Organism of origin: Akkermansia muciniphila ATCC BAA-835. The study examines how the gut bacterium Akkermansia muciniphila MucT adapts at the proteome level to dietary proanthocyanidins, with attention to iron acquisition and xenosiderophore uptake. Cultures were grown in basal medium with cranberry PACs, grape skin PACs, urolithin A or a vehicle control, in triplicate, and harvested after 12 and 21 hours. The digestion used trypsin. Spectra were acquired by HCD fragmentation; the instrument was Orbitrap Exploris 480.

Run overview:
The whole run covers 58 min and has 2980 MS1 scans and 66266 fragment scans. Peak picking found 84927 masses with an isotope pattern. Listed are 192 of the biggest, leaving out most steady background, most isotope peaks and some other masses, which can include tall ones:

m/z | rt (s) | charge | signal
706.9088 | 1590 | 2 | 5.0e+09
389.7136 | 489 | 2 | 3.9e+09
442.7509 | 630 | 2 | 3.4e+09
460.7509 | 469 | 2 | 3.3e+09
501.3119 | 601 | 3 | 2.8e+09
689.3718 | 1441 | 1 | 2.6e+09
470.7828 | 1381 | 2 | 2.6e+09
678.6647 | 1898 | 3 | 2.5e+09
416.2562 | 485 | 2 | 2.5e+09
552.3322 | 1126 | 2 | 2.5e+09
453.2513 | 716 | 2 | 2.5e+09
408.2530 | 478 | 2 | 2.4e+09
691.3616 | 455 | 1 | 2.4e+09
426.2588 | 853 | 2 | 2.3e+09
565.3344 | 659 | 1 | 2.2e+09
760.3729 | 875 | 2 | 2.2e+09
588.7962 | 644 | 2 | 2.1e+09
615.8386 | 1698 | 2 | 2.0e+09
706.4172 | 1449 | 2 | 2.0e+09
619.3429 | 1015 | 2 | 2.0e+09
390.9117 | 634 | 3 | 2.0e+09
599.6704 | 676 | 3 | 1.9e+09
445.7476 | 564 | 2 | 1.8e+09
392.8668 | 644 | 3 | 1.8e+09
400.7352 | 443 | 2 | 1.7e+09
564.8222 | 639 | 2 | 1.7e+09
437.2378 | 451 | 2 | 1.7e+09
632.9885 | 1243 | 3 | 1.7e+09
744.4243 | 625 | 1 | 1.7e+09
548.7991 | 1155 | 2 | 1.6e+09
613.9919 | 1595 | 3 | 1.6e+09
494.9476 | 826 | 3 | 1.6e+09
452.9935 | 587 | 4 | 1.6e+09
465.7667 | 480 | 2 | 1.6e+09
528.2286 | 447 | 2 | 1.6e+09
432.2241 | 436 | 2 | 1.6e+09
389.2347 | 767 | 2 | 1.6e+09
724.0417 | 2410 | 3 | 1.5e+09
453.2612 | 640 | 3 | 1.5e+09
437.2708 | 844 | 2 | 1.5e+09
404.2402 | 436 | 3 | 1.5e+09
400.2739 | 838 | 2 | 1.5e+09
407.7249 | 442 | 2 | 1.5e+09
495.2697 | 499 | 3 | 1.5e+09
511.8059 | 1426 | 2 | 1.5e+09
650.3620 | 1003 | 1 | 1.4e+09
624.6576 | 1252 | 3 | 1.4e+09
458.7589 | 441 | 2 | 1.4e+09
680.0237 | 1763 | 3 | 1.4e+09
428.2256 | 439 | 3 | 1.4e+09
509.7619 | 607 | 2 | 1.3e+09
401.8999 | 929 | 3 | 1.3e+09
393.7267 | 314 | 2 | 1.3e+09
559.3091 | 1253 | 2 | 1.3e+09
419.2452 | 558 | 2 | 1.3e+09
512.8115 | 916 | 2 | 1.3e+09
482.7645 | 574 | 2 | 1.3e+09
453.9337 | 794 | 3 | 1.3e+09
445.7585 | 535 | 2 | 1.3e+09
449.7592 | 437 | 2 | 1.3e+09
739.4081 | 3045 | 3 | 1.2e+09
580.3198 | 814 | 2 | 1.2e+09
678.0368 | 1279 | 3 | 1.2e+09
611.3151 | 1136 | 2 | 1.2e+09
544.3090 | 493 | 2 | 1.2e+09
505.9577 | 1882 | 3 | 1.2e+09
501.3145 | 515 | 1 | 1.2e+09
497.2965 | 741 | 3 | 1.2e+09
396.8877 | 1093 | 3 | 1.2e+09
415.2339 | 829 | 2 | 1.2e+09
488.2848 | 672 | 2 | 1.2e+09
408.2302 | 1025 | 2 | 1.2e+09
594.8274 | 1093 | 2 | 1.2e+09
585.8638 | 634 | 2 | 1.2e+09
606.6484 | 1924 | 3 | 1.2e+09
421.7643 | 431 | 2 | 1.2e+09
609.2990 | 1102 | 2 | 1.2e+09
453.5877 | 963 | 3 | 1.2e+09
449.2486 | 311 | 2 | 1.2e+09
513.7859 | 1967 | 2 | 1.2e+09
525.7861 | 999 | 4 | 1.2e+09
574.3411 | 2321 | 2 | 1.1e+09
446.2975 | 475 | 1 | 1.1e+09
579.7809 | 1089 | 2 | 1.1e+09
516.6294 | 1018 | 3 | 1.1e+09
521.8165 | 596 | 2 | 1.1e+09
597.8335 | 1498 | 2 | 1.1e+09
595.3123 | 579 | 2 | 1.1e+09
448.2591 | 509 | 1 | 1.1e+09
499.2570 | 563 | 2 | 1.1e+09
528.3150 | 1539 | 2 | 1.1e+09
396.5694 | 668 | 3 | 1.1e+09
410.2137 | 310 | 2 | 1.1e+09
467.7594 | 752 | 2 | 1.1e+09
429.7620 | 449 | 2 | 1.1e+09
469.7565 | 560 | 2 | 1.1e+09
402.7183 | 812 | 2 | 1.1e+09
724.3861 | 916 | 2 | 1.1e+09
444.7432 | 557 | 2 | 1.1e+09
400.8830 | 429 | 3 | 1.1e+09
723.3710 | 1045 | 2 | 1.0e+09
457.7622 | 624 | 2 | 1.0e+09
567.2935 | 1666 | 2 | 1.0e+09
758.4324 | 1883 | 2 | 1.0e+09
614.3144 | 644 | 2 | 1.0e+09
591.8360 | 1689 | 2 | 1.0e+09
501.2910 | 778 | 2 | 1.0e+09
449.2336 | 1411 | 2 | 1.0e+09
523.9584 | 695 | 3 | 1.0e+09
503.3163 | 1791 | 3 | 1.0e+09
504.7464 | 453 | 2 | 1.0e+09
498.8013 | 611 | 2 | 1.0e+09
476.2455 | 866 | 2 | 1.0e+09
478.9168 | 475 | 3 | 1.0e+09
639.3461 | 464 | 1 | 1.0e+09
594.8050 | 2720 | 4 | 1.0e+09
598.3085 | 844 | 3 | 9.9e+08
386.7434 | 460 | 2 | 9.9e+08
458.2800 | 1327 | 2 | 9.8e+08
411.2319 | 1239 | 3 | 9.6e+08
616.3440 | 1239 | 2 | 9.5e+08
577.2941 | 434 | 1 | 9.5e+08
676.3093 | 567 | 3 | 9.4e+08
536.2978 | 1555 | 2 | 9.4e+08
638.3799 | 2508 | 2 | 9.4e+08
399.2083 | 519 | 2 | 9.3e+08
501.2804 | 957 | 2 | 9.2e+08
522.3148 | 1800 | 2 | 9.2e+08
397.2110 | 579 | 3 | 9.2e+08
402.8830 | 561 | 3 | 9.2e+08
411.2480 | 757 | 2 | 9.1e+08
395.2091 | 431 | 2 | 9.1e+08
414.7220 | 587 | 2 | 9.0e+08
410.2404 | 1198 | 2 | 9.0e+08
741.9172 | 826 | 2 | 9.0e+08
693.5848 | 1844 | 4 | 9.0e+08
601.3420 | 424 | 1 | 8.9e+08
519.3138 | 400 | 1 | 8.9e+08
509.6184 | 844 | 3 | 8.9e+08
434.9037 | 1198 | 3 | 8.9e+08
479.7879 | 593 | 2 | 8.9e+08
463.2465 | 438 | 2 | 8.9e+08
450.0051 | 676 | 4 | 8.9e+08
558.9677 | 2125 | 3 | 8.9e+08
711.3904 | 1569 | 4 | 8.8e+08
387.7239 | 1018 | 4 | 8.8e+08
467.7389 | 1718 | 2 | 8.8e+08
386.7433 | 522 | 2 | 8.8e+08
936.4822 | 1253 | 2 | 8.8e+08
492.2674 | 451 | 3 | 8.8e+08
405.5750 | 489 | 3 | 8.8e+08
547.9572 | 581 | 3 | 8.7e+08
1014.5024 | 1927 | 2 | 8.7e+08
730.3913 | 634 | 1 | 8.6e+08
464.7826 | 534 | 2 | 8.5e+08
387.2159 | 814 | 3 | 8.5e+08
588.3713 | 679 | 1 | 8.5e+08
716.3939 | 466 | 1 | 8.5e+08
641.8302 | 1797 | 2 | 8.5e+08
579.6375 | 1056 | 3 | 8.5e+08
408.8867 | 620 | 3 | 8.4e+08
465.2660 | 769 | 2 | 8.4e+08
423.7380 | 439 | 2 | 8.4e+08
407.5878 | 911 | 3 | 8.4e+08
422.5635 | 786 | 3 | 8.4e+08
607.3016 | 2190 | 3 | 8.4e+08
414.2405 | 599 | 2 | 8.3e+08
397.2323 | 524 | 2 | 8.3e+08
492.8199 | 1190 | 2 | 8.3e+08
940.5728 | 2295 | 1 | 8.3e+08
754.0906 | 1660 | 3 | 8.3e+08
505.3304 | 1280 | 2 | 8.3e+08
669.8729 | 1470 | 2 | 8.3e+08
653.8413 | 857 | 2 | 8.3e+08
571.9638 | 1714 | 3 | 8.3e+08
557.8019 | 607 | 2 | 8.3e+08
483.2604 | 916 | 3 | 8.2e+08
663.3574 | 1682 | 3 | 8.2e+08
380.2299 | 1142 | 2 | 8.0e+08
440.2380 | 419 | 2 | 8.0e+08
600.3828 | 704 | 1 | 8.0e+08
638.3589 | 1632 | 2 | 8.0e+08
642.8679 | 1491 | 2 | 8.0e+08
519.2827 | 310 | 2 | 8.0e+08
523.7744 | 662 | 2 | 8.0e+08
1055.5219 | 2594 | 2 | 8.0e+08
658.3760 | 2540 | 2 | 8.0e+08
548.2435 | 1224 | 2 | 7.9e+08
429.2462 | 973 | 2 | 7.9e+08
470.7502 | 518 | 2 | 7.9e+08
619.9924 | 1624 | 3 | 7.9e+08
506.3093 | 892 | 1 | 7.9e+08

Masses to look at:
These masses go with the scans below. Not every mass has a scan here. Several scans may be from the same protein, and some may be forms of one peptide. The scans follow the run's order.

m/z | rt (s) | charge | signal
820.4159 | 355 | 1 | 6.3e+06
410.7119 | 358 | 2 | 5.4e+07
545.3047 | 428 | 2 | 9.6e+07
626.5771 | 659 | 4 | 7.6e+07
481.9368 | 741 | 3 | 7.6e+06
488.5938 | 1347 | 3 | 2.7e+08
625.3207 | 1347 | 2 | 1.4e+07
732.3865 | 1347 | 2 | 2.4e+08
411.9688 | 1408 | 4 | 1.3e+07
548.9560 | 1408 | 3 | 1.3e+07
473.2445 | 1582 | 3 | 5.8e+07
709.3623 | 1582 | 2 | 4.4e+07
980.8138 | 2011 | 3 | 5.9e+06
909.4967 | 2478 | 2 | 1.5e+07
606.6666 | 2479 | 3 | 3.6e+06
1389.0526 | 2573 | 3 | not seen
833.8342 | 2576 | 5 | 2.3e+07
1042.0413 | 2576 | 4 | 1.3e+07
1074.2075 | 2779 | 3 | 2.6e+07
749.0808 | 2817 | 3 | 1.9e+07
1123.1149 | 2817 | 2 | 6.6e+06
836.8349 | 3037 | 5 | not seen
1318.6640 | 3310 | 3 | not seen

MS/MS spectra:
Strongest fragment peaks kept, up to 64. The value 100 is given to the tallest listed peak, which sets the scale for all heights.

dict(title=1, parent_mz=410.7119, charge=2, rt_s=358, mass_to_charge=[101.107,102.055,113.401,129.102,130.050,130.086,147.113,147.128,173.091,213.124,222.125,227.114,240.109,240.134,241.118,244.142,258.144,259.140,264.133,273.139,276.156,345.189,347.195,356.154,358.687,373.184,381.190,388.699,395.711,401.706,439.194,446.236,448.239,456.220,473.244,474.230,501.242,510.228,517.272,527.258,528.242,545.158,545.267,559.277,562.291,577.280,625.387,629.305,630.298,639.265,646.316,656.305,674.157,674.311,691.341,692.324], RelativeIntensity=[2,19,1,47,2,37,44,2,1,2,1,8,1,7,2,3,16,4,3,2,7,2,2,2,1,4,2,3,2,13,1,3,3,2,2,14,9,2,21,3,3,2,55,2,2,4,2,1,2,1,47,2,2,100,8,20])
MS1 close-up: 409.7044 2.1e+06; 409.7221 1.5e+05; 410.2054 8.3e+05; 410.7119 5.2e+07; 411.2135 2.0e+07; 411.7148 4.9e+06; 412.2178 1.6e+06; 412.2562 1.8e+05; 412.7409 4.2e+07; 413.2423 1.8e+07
Candidate: SRETAEK, probability 0.99
Source protein: succinate dehydrogenase (Amuc_0985, B2UQS9)
Fragment annotation: [(101.107, "K immonium"), (102.055, "E immonium"), (129.102, "y1-H2O+"), (130.086, "y1-NH3+"), (147.113, "y1+"), (173.091, "int. TA"), (227.114, "b2-NH3+"), (244.142, "b2+"), (258.144, "y2-H2O+"), (264.133, "b5-H2O++"), (273.139, "b5++"), (276.156, "y2+"), (345.189, "a3+"), (347.195, "y3+"), (356.154, "b3-NH3+"), (358.687, "y6-NH3++"), (373.184, "b3+"), (401.706, "parent-H2O++"), (446.236, "a4+"), (448.239, "y4+"), (456.220, "b4-H2O+"), (474.230, "b4+"), (517.272, "a5+"), (527.258, "b5-H2O+"), (528.242, "b5-NH3+"), (545.267, "b5+"), (559.277, "y5-H2O+"), (577.280, "y5+"), (646.316, "a6+"), (656.305, "b6-H2O+"), (674.311, "b6+")]

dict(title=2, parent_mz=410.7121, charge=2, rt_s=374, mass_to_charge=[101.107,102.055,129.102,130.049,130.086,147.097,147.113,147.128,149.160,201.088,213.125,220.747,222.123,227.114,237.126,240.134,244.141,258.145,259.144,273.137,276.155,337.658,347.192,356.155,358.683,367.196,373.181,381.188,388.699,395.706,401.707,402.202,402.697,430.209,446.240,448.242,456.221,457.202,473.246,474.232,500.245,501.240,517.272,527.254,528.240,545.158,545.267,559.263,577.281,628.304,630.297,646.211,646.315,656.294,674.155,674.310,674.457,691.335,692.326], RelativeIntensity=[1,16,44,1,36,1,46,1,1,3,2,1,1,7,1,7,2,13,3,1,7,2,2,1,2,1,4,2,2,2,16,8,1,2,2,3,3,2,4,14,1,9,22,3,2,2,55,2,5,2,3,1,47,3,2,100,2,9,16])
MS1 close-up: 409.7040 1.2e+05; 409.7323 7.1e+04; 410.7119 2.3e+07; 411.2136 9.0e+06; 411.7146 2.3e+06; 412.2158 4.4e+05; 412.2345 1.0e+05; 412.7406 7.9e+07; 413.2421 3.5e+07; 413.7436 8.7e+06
Same precursor as scan 1 and at about the same time. The peaks in common include that scan's b5+, b5++, b6+, y1+, y2+, y3+, y4+ and y5+.
Candidate: SRETAEK, probability 0.99
Source protein: succinate dehydrogenase (Amuc_0985, B2UQS9)
Fragment annotation: [(101.107, "K immonium"), (102.055, "E immonium"), (129.102, "y1-H2O+"), (130.086, "y1-NH3+"), (147.113, "y1+"), (201.088, "int. AE"), (227.114, "b2-NH3+"), (244.141, "b2+"), (258.145, "y2-H2O+"), (273.137, "b5++"), (276.155, "y2+"), (337.658, "b6++"), (347.192, "y3+"), (356.155, "b3-NH3+"), (358.683, "y6-NH3++"), (367.196, "y6++"), (373.181, "b3+"), (401.707, "parent-H2O++"), (402.202, "parent-NH3++"), (448.242, "y4+"), (456.221, "b4-H2O+"), (457.202, "b4-NH3+"), (474.232, "b4+"), (517.272, "a5+"), (527.254, "b5-H2O+"), (528.240, "b5-NH3+"), (545.267, "b5+"), (559.263, "y5-H2O+"), (577.281, "y5+"), (646.315, "a6+"), (656.294, "b6-H2O+"), (674.310, "b6+")]

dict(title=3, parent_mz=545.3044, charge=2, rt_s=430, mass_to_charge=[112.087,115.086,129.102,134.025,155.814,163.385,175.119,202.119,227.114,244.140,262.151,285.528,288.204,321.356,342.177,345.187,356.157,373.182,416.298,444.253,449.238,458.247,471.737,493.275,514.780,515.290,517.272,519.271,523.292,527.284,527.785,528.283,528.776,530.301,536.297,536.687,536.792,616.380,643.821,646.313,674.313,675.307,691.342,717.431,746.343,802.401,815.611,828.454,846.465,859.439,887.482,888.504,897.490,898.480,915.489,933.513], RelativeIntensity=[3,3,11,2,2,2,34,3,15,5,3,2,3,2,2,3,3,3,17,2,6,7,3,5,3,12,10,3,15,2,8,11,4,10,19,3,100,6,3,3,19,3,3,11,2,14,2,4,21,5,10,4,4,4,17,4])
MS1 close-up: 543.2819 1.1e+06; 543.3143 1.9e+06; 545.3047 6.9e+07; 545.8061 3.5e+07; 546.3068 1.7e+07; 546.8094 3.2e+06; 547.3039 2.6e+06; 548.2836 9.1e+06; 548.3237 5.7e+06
Against scan 2, this peptide measures about 269.18 Da heavier. Recurring here: that scan's b2+, b3+ and b6+. Moved by the same mass: scan 2's y1+ to 416.298 (y3+ here), y3+ to 616.380 (y5+ here), y4+ to 717.431 (y6+ here), y5+ to 846.465 (y7+ here).
Candidate: SRETAEKIR, probability 0.99
Source protein: succinate dehydrogenase (Amuc_0985, B2UQS9)
Fragment annotation: [(112.087, "R-NH3 immonium"), (175.119, "y1+"), (227.114, "b2-NH3+"), (244.140, "b2+"), (288.204, "y2+"), (345.187, "a3+"), (356.157, "b3-NH3+"), (373.182, "b3+"), (416.298, "y3+"), (449.238, "b8-H2O++"), (458.247, "b8++"), (493.275, "y8-NH3++"), (536.297, "parent-H2O++"), (536.792, "parent-NH3++"), (616.380, "y5+"), (646.313, "a6+"), (674.313, "b6+"), (717.431, "y6+"), (802.401, "b7+"), (828.454, "y7-H2O+"), (846.465, "y7+"), (897.490, "b8-H2O+"), (915.489, "b8+")]

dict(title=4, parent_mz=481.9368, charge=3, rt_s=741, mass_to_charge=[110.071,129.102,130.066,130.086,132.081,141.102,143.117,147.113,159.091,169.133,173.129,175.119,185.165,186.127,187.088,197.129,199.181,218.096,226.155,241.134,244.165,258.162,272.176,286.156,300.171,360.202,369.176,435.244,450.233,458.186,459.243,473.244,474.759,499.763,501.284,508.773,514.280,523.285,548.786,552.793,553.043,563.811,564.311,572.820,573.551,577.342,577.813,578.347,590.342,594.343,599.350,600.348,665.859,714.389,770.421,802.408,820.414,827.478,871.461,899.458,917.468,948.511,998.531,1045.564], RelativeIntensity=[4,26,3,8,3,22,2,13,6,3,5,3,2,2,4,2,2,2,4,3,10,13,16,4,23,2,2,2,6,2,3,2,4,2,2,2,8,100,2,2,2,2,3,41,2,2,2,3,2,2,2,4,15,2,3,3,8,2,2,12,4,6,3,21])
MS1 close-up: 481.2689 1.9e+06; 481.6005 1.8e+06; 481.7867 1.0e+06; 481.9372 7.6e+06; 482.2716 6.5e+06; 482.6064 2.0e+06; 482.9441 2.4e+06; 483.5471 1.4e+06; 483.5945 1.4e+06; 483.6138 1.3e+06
Candidate: IWVPKSRETAEK, probability 0.99
Source protein: succinate dehydrogenase (Amuc_0985, B2UQS9)
Fragment annotation: [(129.102, "y1-H2O+"), (130.066, "y2-NH3++"), (130.086, "y1-NH3+"), (147.113, "y1+"), (159.091, "W immonium"), (169.133, "int. VP-CO"), (197.129, "int. VP"), (226.155, "int. PK"), (258.162, "int. WV-CO"), (272.176, "a2+"), (286.156, "int. WV"), (300.171, "b2+"), (474.759, "y8++"), (514.280, "y9-H2O++"), (523.285, "y9++"), (563.811, "y10-H2O++"), (564.311, "y10-NH3++"), (572.820, "y10++"), (665.859, "y11++"), (802.408, "y7-H2O+"), (820.414, "y7+"), (948.511, "y8+"), (1045.564, "y9+")]

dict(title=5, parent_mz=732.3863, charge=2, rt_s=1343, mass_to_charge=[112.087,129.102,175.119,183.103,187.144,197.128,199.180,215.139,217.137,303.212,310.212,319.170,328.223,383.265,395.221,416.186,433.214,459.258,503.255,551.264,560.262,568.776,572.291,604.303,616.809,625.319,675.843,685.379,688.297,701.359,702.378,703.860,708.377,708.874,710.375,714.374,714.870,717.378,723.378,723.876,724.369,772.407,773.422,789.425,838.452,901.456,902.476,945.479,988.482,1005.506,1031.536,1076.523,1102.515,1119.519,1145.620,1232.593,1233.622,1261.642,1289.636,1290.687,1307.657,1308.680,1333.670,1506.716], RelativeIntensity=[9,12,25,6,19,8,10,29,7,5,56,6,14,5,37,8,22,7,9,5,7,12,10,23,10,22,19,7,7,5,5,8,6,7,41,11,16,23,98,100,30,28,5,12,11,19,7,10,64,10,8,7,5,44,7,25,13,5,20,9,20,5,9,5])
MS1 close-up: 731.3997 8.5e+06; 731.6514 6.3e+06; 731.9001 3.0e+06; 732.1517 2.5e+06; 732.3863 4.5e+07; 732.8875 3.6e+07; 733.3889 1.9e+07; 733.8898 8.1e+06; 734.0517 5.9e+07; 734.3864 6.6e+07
Candidate: LTLMSESLRNSGR, probability 0.99
Source protein: succinate dehydrogenase (Amuc_0985, B2UQS9)
Fragment annotation: [(112.087, "R-NH3 immonium"), (175.119, "y1+"), (187.144, "a2+"), (197.128, "b2-H2O+"), (215.139, "b2+"), (310.212, "b3-H2O+"), (319.170, "y3+"), (328.223, "b3+"), (395.221, "y7++"), (416.186, "y4-NH3+"), (433.214, "y4+"), (459.258, "b4+"), (503.255, "y9++"), (560.262, "y10-NH3++"), (568.776, "y10++"), (572.291, "y5-NH3+"), (616.809, "b11++"), (625.319, "y11++"), (675.843, "y12++"), (685.379, "y6-NH3+"), (723.378, "parent-H2O++"), (723.876, "parent-NH3++"), (772.407, "y7-NH3+"), (789.425, "y7+"), (901.456, "y8-NH3+"), (988.482, "y9-NH3+"), (1005.506, "y9+"), (1031.536, "b9+"), (1119.519, "y10-NH3+"), (1145.620, "b10+"), (1232.593, "y11-NH3+"), (1289.636, "b12+"), (1333.670, "y12-NH3+")]

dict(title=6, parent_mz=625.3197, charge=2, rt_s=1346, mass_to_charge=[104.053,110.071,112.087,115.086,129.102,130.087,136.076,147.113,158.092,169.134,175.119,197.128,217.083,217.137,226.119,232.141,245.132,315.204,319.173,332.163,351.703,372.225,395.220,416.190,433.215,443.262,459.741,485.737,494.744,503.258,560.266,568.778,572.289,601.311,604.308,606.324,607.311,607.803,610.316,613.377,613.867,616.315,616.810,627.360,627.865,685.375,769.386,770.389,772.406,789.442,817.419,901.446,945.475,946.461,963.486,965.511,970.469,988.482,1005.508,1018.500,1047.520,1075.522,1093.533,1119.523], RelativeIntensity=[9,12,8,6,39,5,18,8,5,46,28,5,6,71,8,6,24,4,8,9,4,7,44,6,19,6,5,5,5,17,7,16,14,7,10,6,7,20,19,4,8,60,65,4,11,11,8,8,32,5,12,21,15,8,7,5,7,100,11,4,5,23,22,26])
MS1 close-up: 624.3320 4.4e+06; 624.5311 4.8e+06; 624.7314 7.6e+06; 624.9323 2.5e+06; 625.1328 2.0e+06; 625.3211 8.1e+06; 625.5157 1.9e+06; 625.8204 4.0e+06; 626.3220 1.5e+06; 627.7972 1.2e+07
Relative to scan 5, the neutral mass is about 214.13 Da lighter. The two peak together, so the shorter may have broken off the longer in the ion source. The peaks in common include scan 5's y1+, y3+, y4+, y7++, y9+, y9++ and y10++. Moved by the same mass: that scan's b4+ to 245.132 (b2+ here), b9+ to 817.419 (b7+ here), b12+ to 1075.522 (b10+ here).
Candidate: LMSESLRNSGR, probability 0.99
Source protein: succinate dehydrogenase (Amuc_0985, B2UQS9)
Fragment annotation: [(104.053, "M immonium"), (112.087, "R-NH3 immonium"), (158.092, "y1-NH3+"), (175.119, "y1+"), (217.083, "int. SE"), (217.137, "a2+"), (232.141, "y2+"), (245.132, "b2+"), (319.173, "y3+"), (332.163, "b3+"), (351.703, "y6++"), (395.220, "y7++"), (416.190, "y4-NH3+"), (433.215, "y4+"), (459.741, "y8++"), (494.744, "y9-NH3++"), (503.258, "y9++"), (560.266, "y10-NH3++"), (568.778, "y10++"), (572.289, "y5-NH3+"), (616.315, "parent-H2O++"), (616.810, "parent-NH3++"), (685.375, "y6-NH3+"), (772.406, "y7-NH3+"), (817.419, "b7+"), (901.446, "y8-NH3+"), (988.482, "y9-NH3+"), (1005.508, "y9+"), (1018.500, "b9+"), (1047.520, "a10+"), (1075.522, "b10+"), (1119.523, "y10-NH3+")]

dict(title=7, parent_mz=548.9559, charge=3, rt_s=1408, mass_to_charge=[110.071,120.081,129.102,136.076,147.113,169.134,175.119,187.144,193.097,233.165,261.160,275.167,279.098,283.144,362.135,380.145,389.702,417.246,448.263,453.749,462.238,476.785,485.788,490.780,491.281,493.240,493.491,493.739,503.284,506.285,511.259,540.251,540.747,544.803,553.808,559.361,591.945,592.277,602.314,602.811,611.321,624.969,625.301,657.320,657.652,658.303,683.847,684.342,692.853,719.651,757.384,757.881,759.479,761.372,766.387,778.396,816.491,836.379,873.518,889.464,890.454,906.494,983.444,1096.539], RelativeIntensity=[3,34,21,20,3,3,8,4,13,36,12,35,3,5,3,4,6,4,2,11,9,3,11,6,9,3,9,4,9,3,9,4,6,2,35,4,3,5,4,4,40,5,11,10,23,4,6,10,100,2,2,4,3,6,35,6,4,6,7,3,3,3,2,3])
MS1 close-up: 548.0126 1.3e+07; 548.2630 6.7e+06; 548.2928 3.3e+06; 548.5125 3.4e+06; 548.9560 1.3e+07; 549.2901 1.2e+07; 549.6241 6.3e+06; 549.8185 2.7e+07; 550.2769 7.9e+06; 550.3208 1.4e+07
Candidate: LFYDTVKGGDFRAR, probability 0.99
Source protein: succinate dehydrogenase (Amuc_0985, B2UQS9)
Fragment annotation: [(120.081, "F immonium"), (136.076, "Y immonium"), (175.119, "y1+"), (233.165, "a2+"), (261.160, "b2+"), (275.167, "y4++"), (279.098, "int. YD"), (362.135, "int. YDT-H2O"), (380.145, "int. YDT"), (389.702, "y7++"), (453.749, "y8++"), (462.238, "y12+++"), (503.284, "y9++"), (511.259, "y13+++"), (540.251, "b10-NH3++"), (544.803, "y10-H2O++"), (553.808, "y10++"), (602.314, "y11-H2O++"), (602.811, "y11-NH3++"), (611.321, "y11++"), (683.847, "y12-H2O++"), (684.342, "y12-NH3++"), (692.853, "y12++"), (757.384, "y13-H2O++"), (757.881, "y13-NH3++"), (761.372, "y7-NH3+"), (766.387, "y13++"), (778.396, "y7+"), (889.464, "y8-NH3+"), (906.494, "y8+"), (1096.539, "b10+")]
Further peaks fit a co-eluting peptide: AGPGGTVIGTLR [z=2] - y5+ 559.361, y7+ 759.479, y8+ 816.491, y9+ 873.518

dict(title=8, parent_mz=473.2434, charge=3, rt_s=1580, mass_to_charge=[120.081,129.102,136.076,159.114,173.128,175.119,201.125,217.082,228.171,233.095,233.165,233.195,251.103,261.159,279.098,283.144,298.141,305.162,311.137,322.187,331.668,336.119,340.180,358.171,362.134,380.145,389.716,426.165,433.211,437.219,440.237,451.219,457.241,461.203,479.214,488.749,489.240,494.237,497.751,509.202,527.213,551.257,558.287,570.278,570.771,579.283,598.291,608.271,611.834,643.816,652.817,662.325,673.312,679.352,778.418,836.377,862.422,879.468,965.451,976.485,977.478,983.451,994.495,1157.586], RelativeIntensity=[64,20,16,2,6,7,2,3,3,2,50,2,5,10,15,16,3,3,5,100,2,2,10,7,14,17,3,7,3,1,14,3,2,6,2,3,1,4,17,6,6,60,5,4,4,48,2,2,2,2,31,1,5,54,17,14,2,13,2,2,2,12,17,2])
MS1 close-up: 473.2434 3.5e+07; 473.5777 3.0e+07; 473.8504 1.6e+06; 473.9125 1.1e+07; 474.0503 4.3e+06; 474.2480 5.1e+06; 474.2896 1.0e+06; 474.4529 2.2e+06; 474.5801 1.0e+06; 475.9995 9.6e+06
Against scan 7, this peptide measures about 227.14 Da lighter. Shared peaks include that scan's b2+ and y1+. Shifted by that mass, divided by the ion's charge: scan 7's y7+ to 551.257 (y5+ here), y8+ to 679.352 (y6+ here), y8++ to 340.180 (y6++ here), y9++ to 389.716 (y7++ here), y10++ to 440.237 (y8++ here).
Candidate: LFYDTVKGGDFR, probability 0.99
Source protein: succinate dehydrogenase (Amuc_0985, B2UQS9)
Fragment annotation: [(120.081, "F immonium"), (136.076, "Y immonium"), (173.128, "int. TV-CO"), (175.119, "y1+"), (201.125, "int. TV"), (217.082, "int. DT"), (228.171, "int. VK"), (233.165, "a2+"), (251.103, "int. YD-CO"), (261.159, "b2+"), (279.098, "int. YD"), (283.144, "int. FY-CO"), (305.162, "y2-NH3+"), (311.137, "int. FY"), (322.187, "y2+"), (331.668, "y6-NH3++"), (340.180, "y6++"), (358.171, "int. KGGD"), (362.134, "int. YDT-H2O"), (380.145, "int. YDT"), (389.716, "y7++"), (426.165, "int. FYD"), (437.219, "y3+"), (440.237, "y8++"), (479.214, "int. YDTV"), (488.749, "y9-H2O++"), (489.240, "y9-NH3++"), (494.237, "y4+"), (497.751, "y9++"), (527.213, "int. FYDT"), (551.257, "y5+"), (570.278, "y10-H2O++"), (570.771, "y10-NH3++"), (579.283, "y10++"), (643.816, "y11-H2O++"), (652.817, "y11++"), (662.325, "y6-NH3+"), (679.352, "y6+"), (778.418, "y7+"), (879.468, "y8+"), (976.485, "y9-H2O+"), (994.495, "y9+")]

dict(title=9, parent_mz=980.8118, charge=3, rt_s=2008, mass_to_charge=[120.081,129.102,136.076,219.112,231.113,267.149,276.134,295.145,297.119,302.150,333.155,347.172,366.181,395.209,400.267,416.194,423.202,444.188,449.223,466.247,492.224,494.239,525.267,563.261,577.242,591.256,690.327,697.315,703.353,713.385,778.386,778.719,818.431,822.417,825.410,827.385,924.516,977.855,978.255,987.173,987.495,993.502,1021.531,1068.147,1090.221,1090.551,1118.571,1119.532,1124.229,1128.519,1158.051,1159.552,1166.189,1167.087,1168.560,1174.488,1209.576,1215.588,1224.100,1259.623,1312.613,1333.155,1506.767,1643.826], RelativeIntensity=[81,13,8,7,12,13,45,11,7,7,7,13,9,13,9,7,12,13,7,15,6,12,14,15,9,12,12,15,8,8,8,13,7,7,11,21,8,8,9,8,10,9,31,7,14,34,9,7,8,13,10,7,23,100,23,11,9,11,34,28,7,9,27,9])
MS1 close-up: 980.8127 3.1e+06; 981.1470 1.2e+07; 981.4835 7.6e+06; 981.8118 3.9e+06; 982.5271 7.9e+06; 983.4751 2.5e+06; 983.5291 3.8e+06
Candidate: GAFFANPCFTQIHPTC(pam)IPVKGDYQSK, probability 0.35
Source protein: succinate dehydrogenase (Amuc_0985, B2UQS9), if the peptide is right
Fragment annotation: [(120.081, "F immonium"), (129.102, "y1-H2O+"), (136.076, "Y immonium"), (219.112, "int. AF"), (267.149, "int. FF-CO"), (276.134, "b3+"), (295.145, "int. FF"), (333.155, "int. FAN"), (366.181, "int. AFF"), (395.209, "a4+"), (423.202, "b4+"), (466.247, "a5+"), (494.239, "b5+"), (525.267, "y4+"), (577.242, "int. PCFTQ"), (591.256, "b6-NH3+"), (690.327, "int. PCFTQI"), (697.315, "y6+"), (822.417, "y14++"), (825.410, "y7+"), (993.502, "y17++"), (1021.531, "y9+"), (1158.051, "y20-H2O++"), (1167.087, "y20++"), (1215.588, "y21-NH3++"), (1224.100, "y21++"), (1259.623, "y22++"), (1333.155, "y23++"), (1506.767, "y13+"), (1643.826, "y14+")]

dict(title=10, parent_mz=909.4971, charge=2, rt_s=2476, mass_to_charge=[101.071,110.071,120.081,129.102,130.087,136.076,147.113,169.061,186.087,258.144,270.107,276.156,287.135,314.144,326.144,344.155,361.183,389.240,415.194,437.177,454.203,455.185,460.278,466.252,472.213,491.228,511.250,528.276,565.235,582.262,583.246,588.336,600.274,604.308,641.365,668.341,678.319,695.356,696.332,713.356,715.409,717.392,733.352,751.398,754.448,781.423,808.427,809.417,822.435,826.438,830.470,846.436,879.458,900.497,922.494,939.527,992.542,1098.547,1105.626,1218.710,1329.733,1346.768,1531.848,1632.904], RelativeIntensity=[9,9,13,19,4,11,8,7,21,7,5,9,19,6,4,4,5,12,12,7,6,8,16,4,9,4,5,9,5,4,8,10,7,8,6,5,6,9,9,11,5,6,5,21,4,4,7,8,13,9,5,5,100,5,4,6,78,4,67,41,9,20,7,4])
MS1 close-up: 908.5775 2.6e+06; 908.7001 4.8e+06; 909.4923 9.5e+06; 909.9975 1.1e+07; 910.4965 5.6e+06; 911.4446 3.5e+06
Candidate: GQTGQQLLLGAYQALEK, probability 0.99
Source protein: succinate dehydrogenase (Amuc_0985, B2UQS9)
Fragment annotation: [(101.071, "Q immonium"), (129.102, "y1-H2O+"), (130.087, "y1-NH3+"), (136.076, "Y immonium"), (147.113, "y1+"), (169.061, "b2-NH3+"), (186.087, "b2+"), (258.144, "y2-H2O+"), (270.107, "b3-NH3+"), (276.156, "y2+"), (287.135, "b3+"), (314.144, "int. GQQ"), (326.144, "b4-H2O+"), (344.155, "b4+"), (389.240, "y3+"), (415.194, "int. QTGQ"), (454.203, "b5-H2O+"), (455.185, "b5-NH3+"), (460.278, "y4+"), (472.213, "b5+"), (582.262, "b6-H2O+"), (583.246, "b6-NH3+"), (588.336, "y5+"), (600.274, "b6+"), (696.332, "b7-NH3+"), (713.356, "b7+"), (751.398, "y6+"), (808.427, "b8-H2O+"), (809.417, "b8-NH3+"), (822.435, "y7+"), (826.438, "b8+"), (879.458, "y8+"), (922.494, "b9-NH3+"), (939.527, "b9+"), (992.542, "y9+"), (1105.626, "y10+"), (1218.710, "y11+"), (1329.733, "y12-NH3+"), (1346.768, "y12+"), (1531.848, "y14+"), (1632.904, "y15+")]

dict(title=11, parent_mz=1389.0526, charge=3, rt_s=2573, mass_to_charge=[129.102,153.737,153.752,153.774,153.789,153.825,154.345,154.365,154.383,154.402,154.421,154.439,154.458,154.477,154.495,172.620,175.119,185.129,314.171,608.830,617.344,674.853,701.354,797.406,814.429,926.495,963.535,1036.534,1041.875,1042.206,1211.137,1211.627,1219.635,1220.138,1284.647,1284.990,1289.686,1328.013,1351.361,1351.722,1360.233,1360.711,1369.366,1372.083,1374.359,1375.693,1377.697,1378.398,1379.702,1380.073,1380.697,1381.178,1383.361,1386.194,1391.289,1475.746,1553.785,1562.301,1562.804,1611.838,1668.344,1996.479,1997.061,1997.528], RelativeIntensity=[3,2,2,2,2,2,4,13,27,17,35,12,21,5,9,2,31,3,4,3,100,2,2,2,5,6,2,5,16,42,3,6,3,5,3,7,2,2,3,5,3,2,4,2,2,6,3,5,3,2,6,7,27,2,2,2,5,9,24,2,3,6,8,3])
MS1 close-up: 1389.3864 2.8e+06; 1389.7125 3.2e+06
Candidate: LAEVSSNIIDQCVAQGVPFGREYGGLLDNRSFGGAQLKR, probability 0.90
Source protein: succinate dehydrogenase (Amuc_0985, B2UQS9)
Fragment annotation: [(175.119, "y1+"), (185.129, "b2+"), (314.171, "b3+"), (608.830, "y11-NH3++"), (617.344, "y11++"), (674.853, "y12++"), (701.354, "b7+"), (797.406, "b8-NH3+"), (814.429, "b8+"), (926.495, "y17++"), (963.535, "y9+"), (1211.137, "y22-NH3++"), (1219.635, "y22++"), (1220.138, "y22++ isotope"), (1383.361, "parent-NH3+++"), (1562.301, "y29++"), (1562.804, "y29++ isotope")]

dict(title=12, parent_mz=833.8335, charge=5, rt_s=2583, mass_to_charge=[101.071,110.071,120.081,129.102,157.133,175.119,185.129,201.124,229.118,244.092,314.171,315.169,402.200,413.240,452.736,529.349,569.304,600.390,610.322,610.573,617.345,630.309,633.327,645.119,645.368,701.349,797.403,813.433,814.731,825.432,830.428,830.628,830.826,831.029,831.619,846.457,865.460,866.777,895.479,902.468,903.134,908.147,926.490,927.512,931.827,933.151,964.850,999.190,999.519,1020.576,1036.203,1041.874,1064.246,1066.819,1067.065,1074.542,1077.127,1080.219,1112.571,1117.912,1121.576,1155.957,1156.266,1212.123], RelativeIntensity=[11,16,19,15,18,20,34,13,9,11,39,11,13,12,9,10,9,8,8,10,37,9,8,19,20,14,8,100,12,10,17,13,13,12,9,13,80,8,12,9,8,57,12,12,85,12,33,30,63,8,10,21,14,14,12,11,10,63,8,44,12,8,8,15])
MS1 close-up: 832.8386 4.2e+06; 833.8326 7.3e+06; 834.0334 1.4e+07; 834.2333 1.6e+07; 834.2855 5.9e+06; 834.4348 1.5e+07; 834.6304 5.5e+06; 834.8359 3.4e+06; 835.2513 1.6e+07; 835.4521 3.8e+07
Same neutral mass as scan 11, at another charge and at about the same time. Shared peaks include scan 11's b2+, b3+, b7+, y1+, y11++ and y17++.
Candidate: LAEVSSNIIDQCVAQGVPFGREYGGLLDNRSFGGAQLKR, probability 0.90
Source protein: succinate dehydrogenase (Amuc_0985, B2UQS9)
Fragment annotation: [(101.071, "Q immonium"), (120.081, "F immonium"), (157.133, "a2+"), (175.119, "y1+"), (185.129, "b2+"), (201.124, "int. EV-CO"), (229.118, "int. EV"), (244.092, "int. DQ"), (314.171, "b3+"), (315.169, "int. SNI"), (402.200, "int. SSNI"), (413.240, "b4+"), (569.304, "b6-H2O+"), (617.345, "y11++"), (701.349, "b7+"), (797.403, "b8-NH3+"), (813.433, "y22+++"), (830.428, "parent-NH3^5"), (830.628, "parent-NH3^5 isotope"), (830.826, "parent-NH3^5 2nd isotope"), (831.029, "parent-NH3^5 3rd isotope"), (846.457, "y23+++"), (865.460, "y24+++"), (908.147, "y25+++"), (926.490, "y17++"), (927.512, "b9+"), (931.827, "y26+++"), (964.850, "y27+++"), (999.190, "y28+++"), (999.519, "y28+++ isotope"), (1041.874, "y29+++"), (1080.219, "y30+++"), (1117.912, "y31+++")]

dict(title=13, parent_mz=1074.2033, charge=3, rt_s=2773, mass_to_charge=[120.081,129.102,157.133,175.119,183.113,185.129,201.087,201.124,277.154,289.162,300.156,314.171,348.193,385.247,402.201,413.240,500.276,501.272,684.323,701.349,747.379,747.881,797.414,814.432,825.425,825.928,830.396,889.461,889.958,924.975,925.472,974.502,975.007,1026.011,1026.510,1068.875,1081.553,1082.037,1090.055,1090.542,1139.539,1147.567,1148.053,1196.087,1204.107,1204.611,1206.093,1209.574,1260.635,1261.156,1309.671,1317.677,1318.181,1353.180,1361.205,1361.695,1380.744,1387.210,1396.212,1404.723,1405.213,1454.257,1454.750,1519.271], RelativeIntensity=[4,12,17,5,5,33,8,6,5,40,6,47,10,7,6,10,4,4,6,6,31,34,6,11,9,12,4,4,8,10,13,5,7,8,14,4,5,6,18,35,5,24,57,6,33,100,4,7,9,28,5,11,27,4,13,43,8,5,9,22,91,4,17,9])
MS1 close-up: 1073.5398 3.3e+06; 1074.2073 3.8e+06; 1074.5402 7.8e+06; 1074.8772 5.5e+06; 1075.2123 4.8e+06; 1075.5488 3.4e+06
Against scan 12, this peptide measures about 944.54 Da lighter. The peaks in common include that scan's b2+, b3+, b4+, b7+ and y1+.
Candidate: LAEVSSNIIDQCVAQGVPFGREYGGLLDNR, probability 0.90
Source protein: succinate dehydrogenase (Amuc_0985, B2UQS9)
Fragment annotation: [(120.081, "F immonium"), (157.133, "a2+"), (175.119, "y1+"), (185.129, "b2+"), (289.162, "y2+"), (300.156, "int. AEV"), (314.171, "b3+"), (385.247, "a4+"), (402.201, "int. SSNI"), (413.240, "b4+"), (500.276, "b5+"), (684.323, "b7-NH3+"), (701.349, "b7+"), (747.379, "y13++"), (747.881, "y13++ isotope"), (797.414, "b8-NH3+"), (814.432, "b8+"), (825.425, "y15++"), (825.928, "y15++ isotope"), (889.461, "y16++"), (889.958, "y16++ isotope"), (924.975, "y17++"), (925.472, "y17++ isotope"), (974.502, "y18++"), (975.007, "y18++ isotope"), (1026.011, "y19++"), (1026.510, "y19++ isotope"), (1090.055, "y20++"), (1147.567, "y21++"), (1204.107, "y22++"), (1260.635, "y23++"), (1317.677, "y24++"), (1318.181, "y24++ isotope")]

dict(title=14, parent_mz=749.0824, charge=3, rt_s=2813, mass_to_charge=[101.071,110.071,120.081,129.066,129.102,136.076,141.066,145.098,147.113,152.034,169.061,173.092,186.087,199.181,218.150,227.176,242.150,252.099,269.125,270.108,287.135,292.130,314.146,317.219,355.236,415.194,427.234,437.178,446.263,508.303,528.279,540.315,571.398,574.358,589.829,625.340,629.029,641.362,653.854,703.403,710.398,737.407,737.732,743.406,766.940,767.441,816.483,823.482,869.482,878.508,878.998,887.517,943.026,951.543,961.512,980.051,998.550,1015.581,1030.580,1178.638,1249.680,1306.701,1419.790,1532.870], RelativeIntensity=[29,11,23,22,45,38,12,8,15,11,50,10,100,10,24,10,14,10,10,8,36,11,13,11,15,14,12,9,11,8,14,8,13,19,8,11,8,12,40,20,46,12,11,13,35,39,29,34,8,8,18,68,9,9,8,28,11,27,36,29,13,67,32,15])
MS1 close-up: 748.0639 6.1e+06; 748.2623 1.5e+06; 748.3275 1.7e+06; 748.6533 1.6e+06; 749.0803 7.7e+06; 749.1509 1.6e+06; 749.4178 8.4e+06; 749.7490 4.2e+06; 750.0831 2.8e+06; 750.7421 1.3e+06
Compared with scan 10, the neutral mass is about 427.25 Da heavier. Recurring here: that scan's b2+, b3+ and y1+. Moved by the same mass: scan 10's y2+ to 703.403 (y6+ here), y3+ to 816.483 (y7+ here), y4+ to 887.517 (y8+ here), y5+ to 1015.581 (y9+ here), y6+ to 1178.638 (y10+ here).
Candidate: GQTGQQLLLGAYQALEKEVAK, probability 0.99
Source protein: succinate dehydrogenase (Amuc_0985, B2UQS9)
Fragment annotation: [(101.071, "Q immonium"), (129.066, "int. GA"), (129.102, "y1-H2O+"), (136.076, "Y immonium"), (147.113, "y1+"), (169.061, "b2-NH3+"), (186.087, "b2+"), (199.181, "int. LL-CO"), (218.150, "y2+"), (227.176, "int. LL"), (242.150, "int. QL"), (269.125, "b3-H2O+"), (270.108, "b3-NH3+"), (287.135, "b3+"), (292.130, "int. YQ"), (314.146, "int. GQQ"), (317.219, "y3+"), (355.236, "int. QLL"), (415.194, "int. QTGQ"), (427.234, "int. GQQL"), (446.263, "y4+"), (574.358, "y5+"), (589.829, "y10++"), (625.340, "y11++"), (653.854, "y12++"), (703.403, "y6+"), (710.398, "y13++"), (743.406, "parent-NH3+++"), (766.940, "y14++"), (767.441, "y14++ isotope"), (816.483, "y7+"), (823.482, "y15++"), (878.508, "y16-H2O++"), (878.998, "y16-NH3++"), (887.517, "y8+"), (943.026, "y17-NH3++"), (951.543, "y17++"), (980.051, "y18++"), (998.550, "y9-NH3+"), (1015.581, "y9+"), (1030.580, "y19++"), (1178.638, "y10+"), (1249.680, "y11+"), (1306.701, "y12+"), (1419.790, "y13+"), (1532.870, "y14+")]

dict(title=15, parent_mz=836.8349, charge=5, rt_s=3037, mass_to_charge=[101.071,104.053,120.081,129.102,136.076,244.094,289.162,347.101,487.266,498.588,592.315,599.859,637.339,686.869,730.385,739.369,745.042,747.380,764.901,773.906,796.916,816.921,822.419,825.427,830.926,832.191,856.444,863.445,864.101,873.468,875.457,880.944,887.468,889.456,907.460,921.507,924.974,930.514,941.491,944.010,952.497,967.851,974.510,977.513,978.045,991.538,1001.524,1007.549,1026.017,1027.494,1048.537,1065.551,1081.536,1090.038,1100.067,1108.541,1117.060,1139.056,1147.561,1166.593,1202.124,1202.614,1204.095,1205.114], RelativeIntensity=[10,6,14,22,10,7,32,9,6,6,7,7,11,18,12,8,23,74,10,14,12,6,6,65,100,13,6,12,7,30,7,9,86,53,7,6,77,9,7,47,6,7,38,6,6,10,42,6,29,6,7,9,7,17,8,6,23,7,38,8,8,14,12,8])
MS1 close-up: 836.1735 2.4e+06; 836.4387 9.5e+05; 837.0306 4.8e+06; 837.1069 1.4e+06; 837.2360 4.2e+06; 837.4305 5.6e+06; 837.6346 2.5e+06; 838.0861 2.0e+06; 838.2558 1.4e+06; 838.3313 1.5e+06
Compared with scan 13, the neutral mass is about 959.55 Da heavier. Recurring here: that scan's y15++, y16++, y17++, y18++, y19++, y20++, y21++ and y22++.
Candidate: AREANVYRLAEVSSNIIDQCVAQGVPFGREYGGLLDNR, probability 0.90
Source protein: succinate dehydrogenase (Amuc_0985, B2UQS9)
Fragment annotation: [(101.071, "Q immonium"), (120.081, "F immonium"), (136.076, "Y immonium"), (244.094, "int. DQ"), (289.162, "y2+"), (347.101, "int. DQC"), (487.266, "b13+++"), (498.588, "y13+++"), (637.339, "b11++"), (686.869, "b12++"), (730.385, "b13++"), (745.042, "b20+++"), (747.380, "y13++"), (764.901, "b14-H2O++"), (773.906, "b14++"), (796.916, "y14++"), (816.921, "y15-NH3++"), (822.419, "b15-NH3++"), (825.427, "y15++"), (830.926, "b15++"), (863.445, "b24+++"), (880.944, "y16-NH3++"), (887.468, "b16++"), (889.456, "y16++"), (907.460, "y8+"), (924.974, "y17++"), (944.010, "b17++"), (974.510, "y18++"), (1001.524, "b18++"), (1026.017, "y19++"), (1065.551, "b19++"), (1081.536, "y20-NH3++"), (1090.038, "y20++"), (1108.541, "b20-NH3++"), (1117.060, "b20++"), (1139.056, "y21-NH3++"), (1147.561, "y21++"), (1166.593, "b21++"), (1202.124, "b22++"), (1204.095, "y22++")]

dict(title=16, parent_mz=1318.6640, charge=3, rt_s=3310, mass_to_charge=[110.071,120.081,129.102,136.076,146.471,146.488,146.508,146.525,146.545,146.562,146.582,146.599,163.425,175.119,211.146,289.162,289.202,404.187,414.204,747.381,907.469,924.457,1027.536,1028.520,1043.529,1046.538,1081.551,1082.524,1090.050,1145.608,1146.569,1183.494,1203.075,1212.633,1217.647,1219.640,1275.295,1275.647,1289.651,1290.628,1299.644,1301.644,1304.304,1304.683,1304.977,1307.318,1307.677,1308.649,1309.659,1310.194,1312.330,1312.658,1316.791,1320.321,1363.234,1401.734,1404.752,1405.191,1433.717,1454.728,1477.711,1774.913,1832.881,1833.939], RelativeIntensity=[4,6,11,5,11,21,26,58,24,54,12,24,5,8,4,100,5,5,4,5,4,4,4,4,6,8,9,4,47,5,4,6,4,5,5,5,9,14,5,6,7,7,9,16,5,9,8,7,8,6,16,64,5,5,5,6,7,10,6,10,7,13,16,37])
Candidate: EANVYRLAEVSSNIIDQCVAQGVPFGREYGGLLDNR as its M+1 isotope, probability 0.90
Source protein: succinate dehydrogenase (Amuc_0985, B2UQS9)
Fragment annotation: [(120.081, "F immonium"), (136.076, "Y immonium"), (175.119, "y1+"), (289.162, "y2+"), (404.187, "y3+"), (414.204, "b4+"), (747.381, "y13++"), (907.469, "y8+"), (1028.520, "b9-H2O+"), (1046.538, "b9+"), (1081.551, "y20-NH3++"), (1090.050, "y20++"), (1145.608, "b10+"), (1301.644, "b12-H2O+"), (1308.649, "y24-H2O++"), (1312.330, "parent-H2O+++"), (1312.658, "parent-NH3+++"), (1433.717, "b13+"), (1774.913, "b16+"), (1832.881, "b34++")]

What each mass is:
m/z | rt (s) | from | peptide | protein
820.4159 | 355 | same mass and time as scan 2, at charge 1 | SRETAEK | succinate dehydrogenase (B2UQS9)
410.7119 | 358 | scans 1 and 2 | SRETAEK | succinate dehydrogenase (B2UQS9)
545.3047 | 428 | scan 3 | SRETAEKIR | succinate dehydrogenase (B2UQS9)
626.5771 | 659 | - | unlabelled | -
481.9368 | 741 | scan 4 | IWVPKSRETAEK | succinate dehydrogenase (B2UQS9)
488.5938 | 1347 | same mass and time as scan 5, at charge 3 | LTLMSESLRNSGR | succinate dehydrogenase (B2UQS9)
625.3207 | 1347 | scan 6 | LMSESLRNSGR | succinate dehydrogenase (B2UQS9)
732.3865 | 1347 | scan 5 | LTLMSESLRNSGR | succinate dehydrogenase (B2UQS9)
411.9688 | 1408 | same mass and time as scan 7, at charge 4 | LFYDTVKGGDFRAR | succinate dehydrogenase (B2UQS9)
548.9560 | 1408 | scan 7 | LFYDTVKGGDFRAR | succinate dehydrogenase (B2UQS9)
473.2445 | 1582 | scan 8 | LFYDTVKGGDFR | succinate dehydrogenase (B2UQS9)
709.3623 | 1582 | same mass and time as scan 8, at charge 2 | LFYDTVKGGDFR | succinate dehydrogenase (B2UQS9)
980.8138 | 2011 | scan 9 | GAFFANPCFTQIHPTC(pam)IPVKGDYQSK (only a guess) | succinate dehydrogenase (B2UQS9), if the peptide is right
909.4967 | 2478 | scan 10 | GQTGQQLLLGAYQALEK | succinate dehydrogenase (B2UQS9)
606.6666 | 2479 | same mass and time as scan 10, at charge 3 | GQTGQQLLLGAYQALEK | succinate dehydrogenase (B2UQS9)
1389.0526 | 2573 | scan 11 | LAEVSSNIIDQCVAQGVPFGREYGGLLDNRSFGGAQLKR | succinate dehydrogenase (B2UQS9)
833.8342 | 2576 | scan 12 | LAEVSSNIIDQCVAQGVPFGREYGGLLDNRSFGGAQLKR | succinate dehydrogenase (B2UQS9)
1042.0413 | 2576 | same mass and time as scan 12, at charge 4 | LAEVSSNIIDQCVAQGVPFGREYGGLLDNRSFGGAQLKR | succinate dehydrogenase (B2UQS9)
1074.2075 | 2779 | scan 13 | LAEVSSNIIDQCVAQGVPFGREYGGLLDNR | succinate dehydrogenase (B2UQS9)
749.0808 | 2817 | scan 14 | GQTGQQLLLGAYQALEKEVAK | succinate dehydrogenase (B2UQS9)
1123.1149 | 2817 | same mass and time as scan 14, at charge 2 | GQTGQQLLLGAYQALEKEVAK | succinate dehydrogenase (B2UQS9)
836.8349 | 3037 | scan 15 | AREANVYRLAEVSSNIIDQCVAQGVPFGREYGGLLDNR | succinate dehydrogenase (B2UQS9)
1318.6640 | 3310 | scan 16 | EANVYRLAEVSSNIIDQCVAQGVPFGREYGGLLDNR as its M+1 isotope | succinate dehydrogenase (B2UQS9)

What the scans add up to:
- Scans 1, 2, 3, 4, 5, 6, 7, 8, 10, 11, 12, 13, 14, 15 and 16: 13 peptides of succinate dehydrogenase (Amuc_0985, B2UQS9). These scans cover residues 104-162, 168-188 and 288-314 of its 652 residues. Scan 9 may belong here too.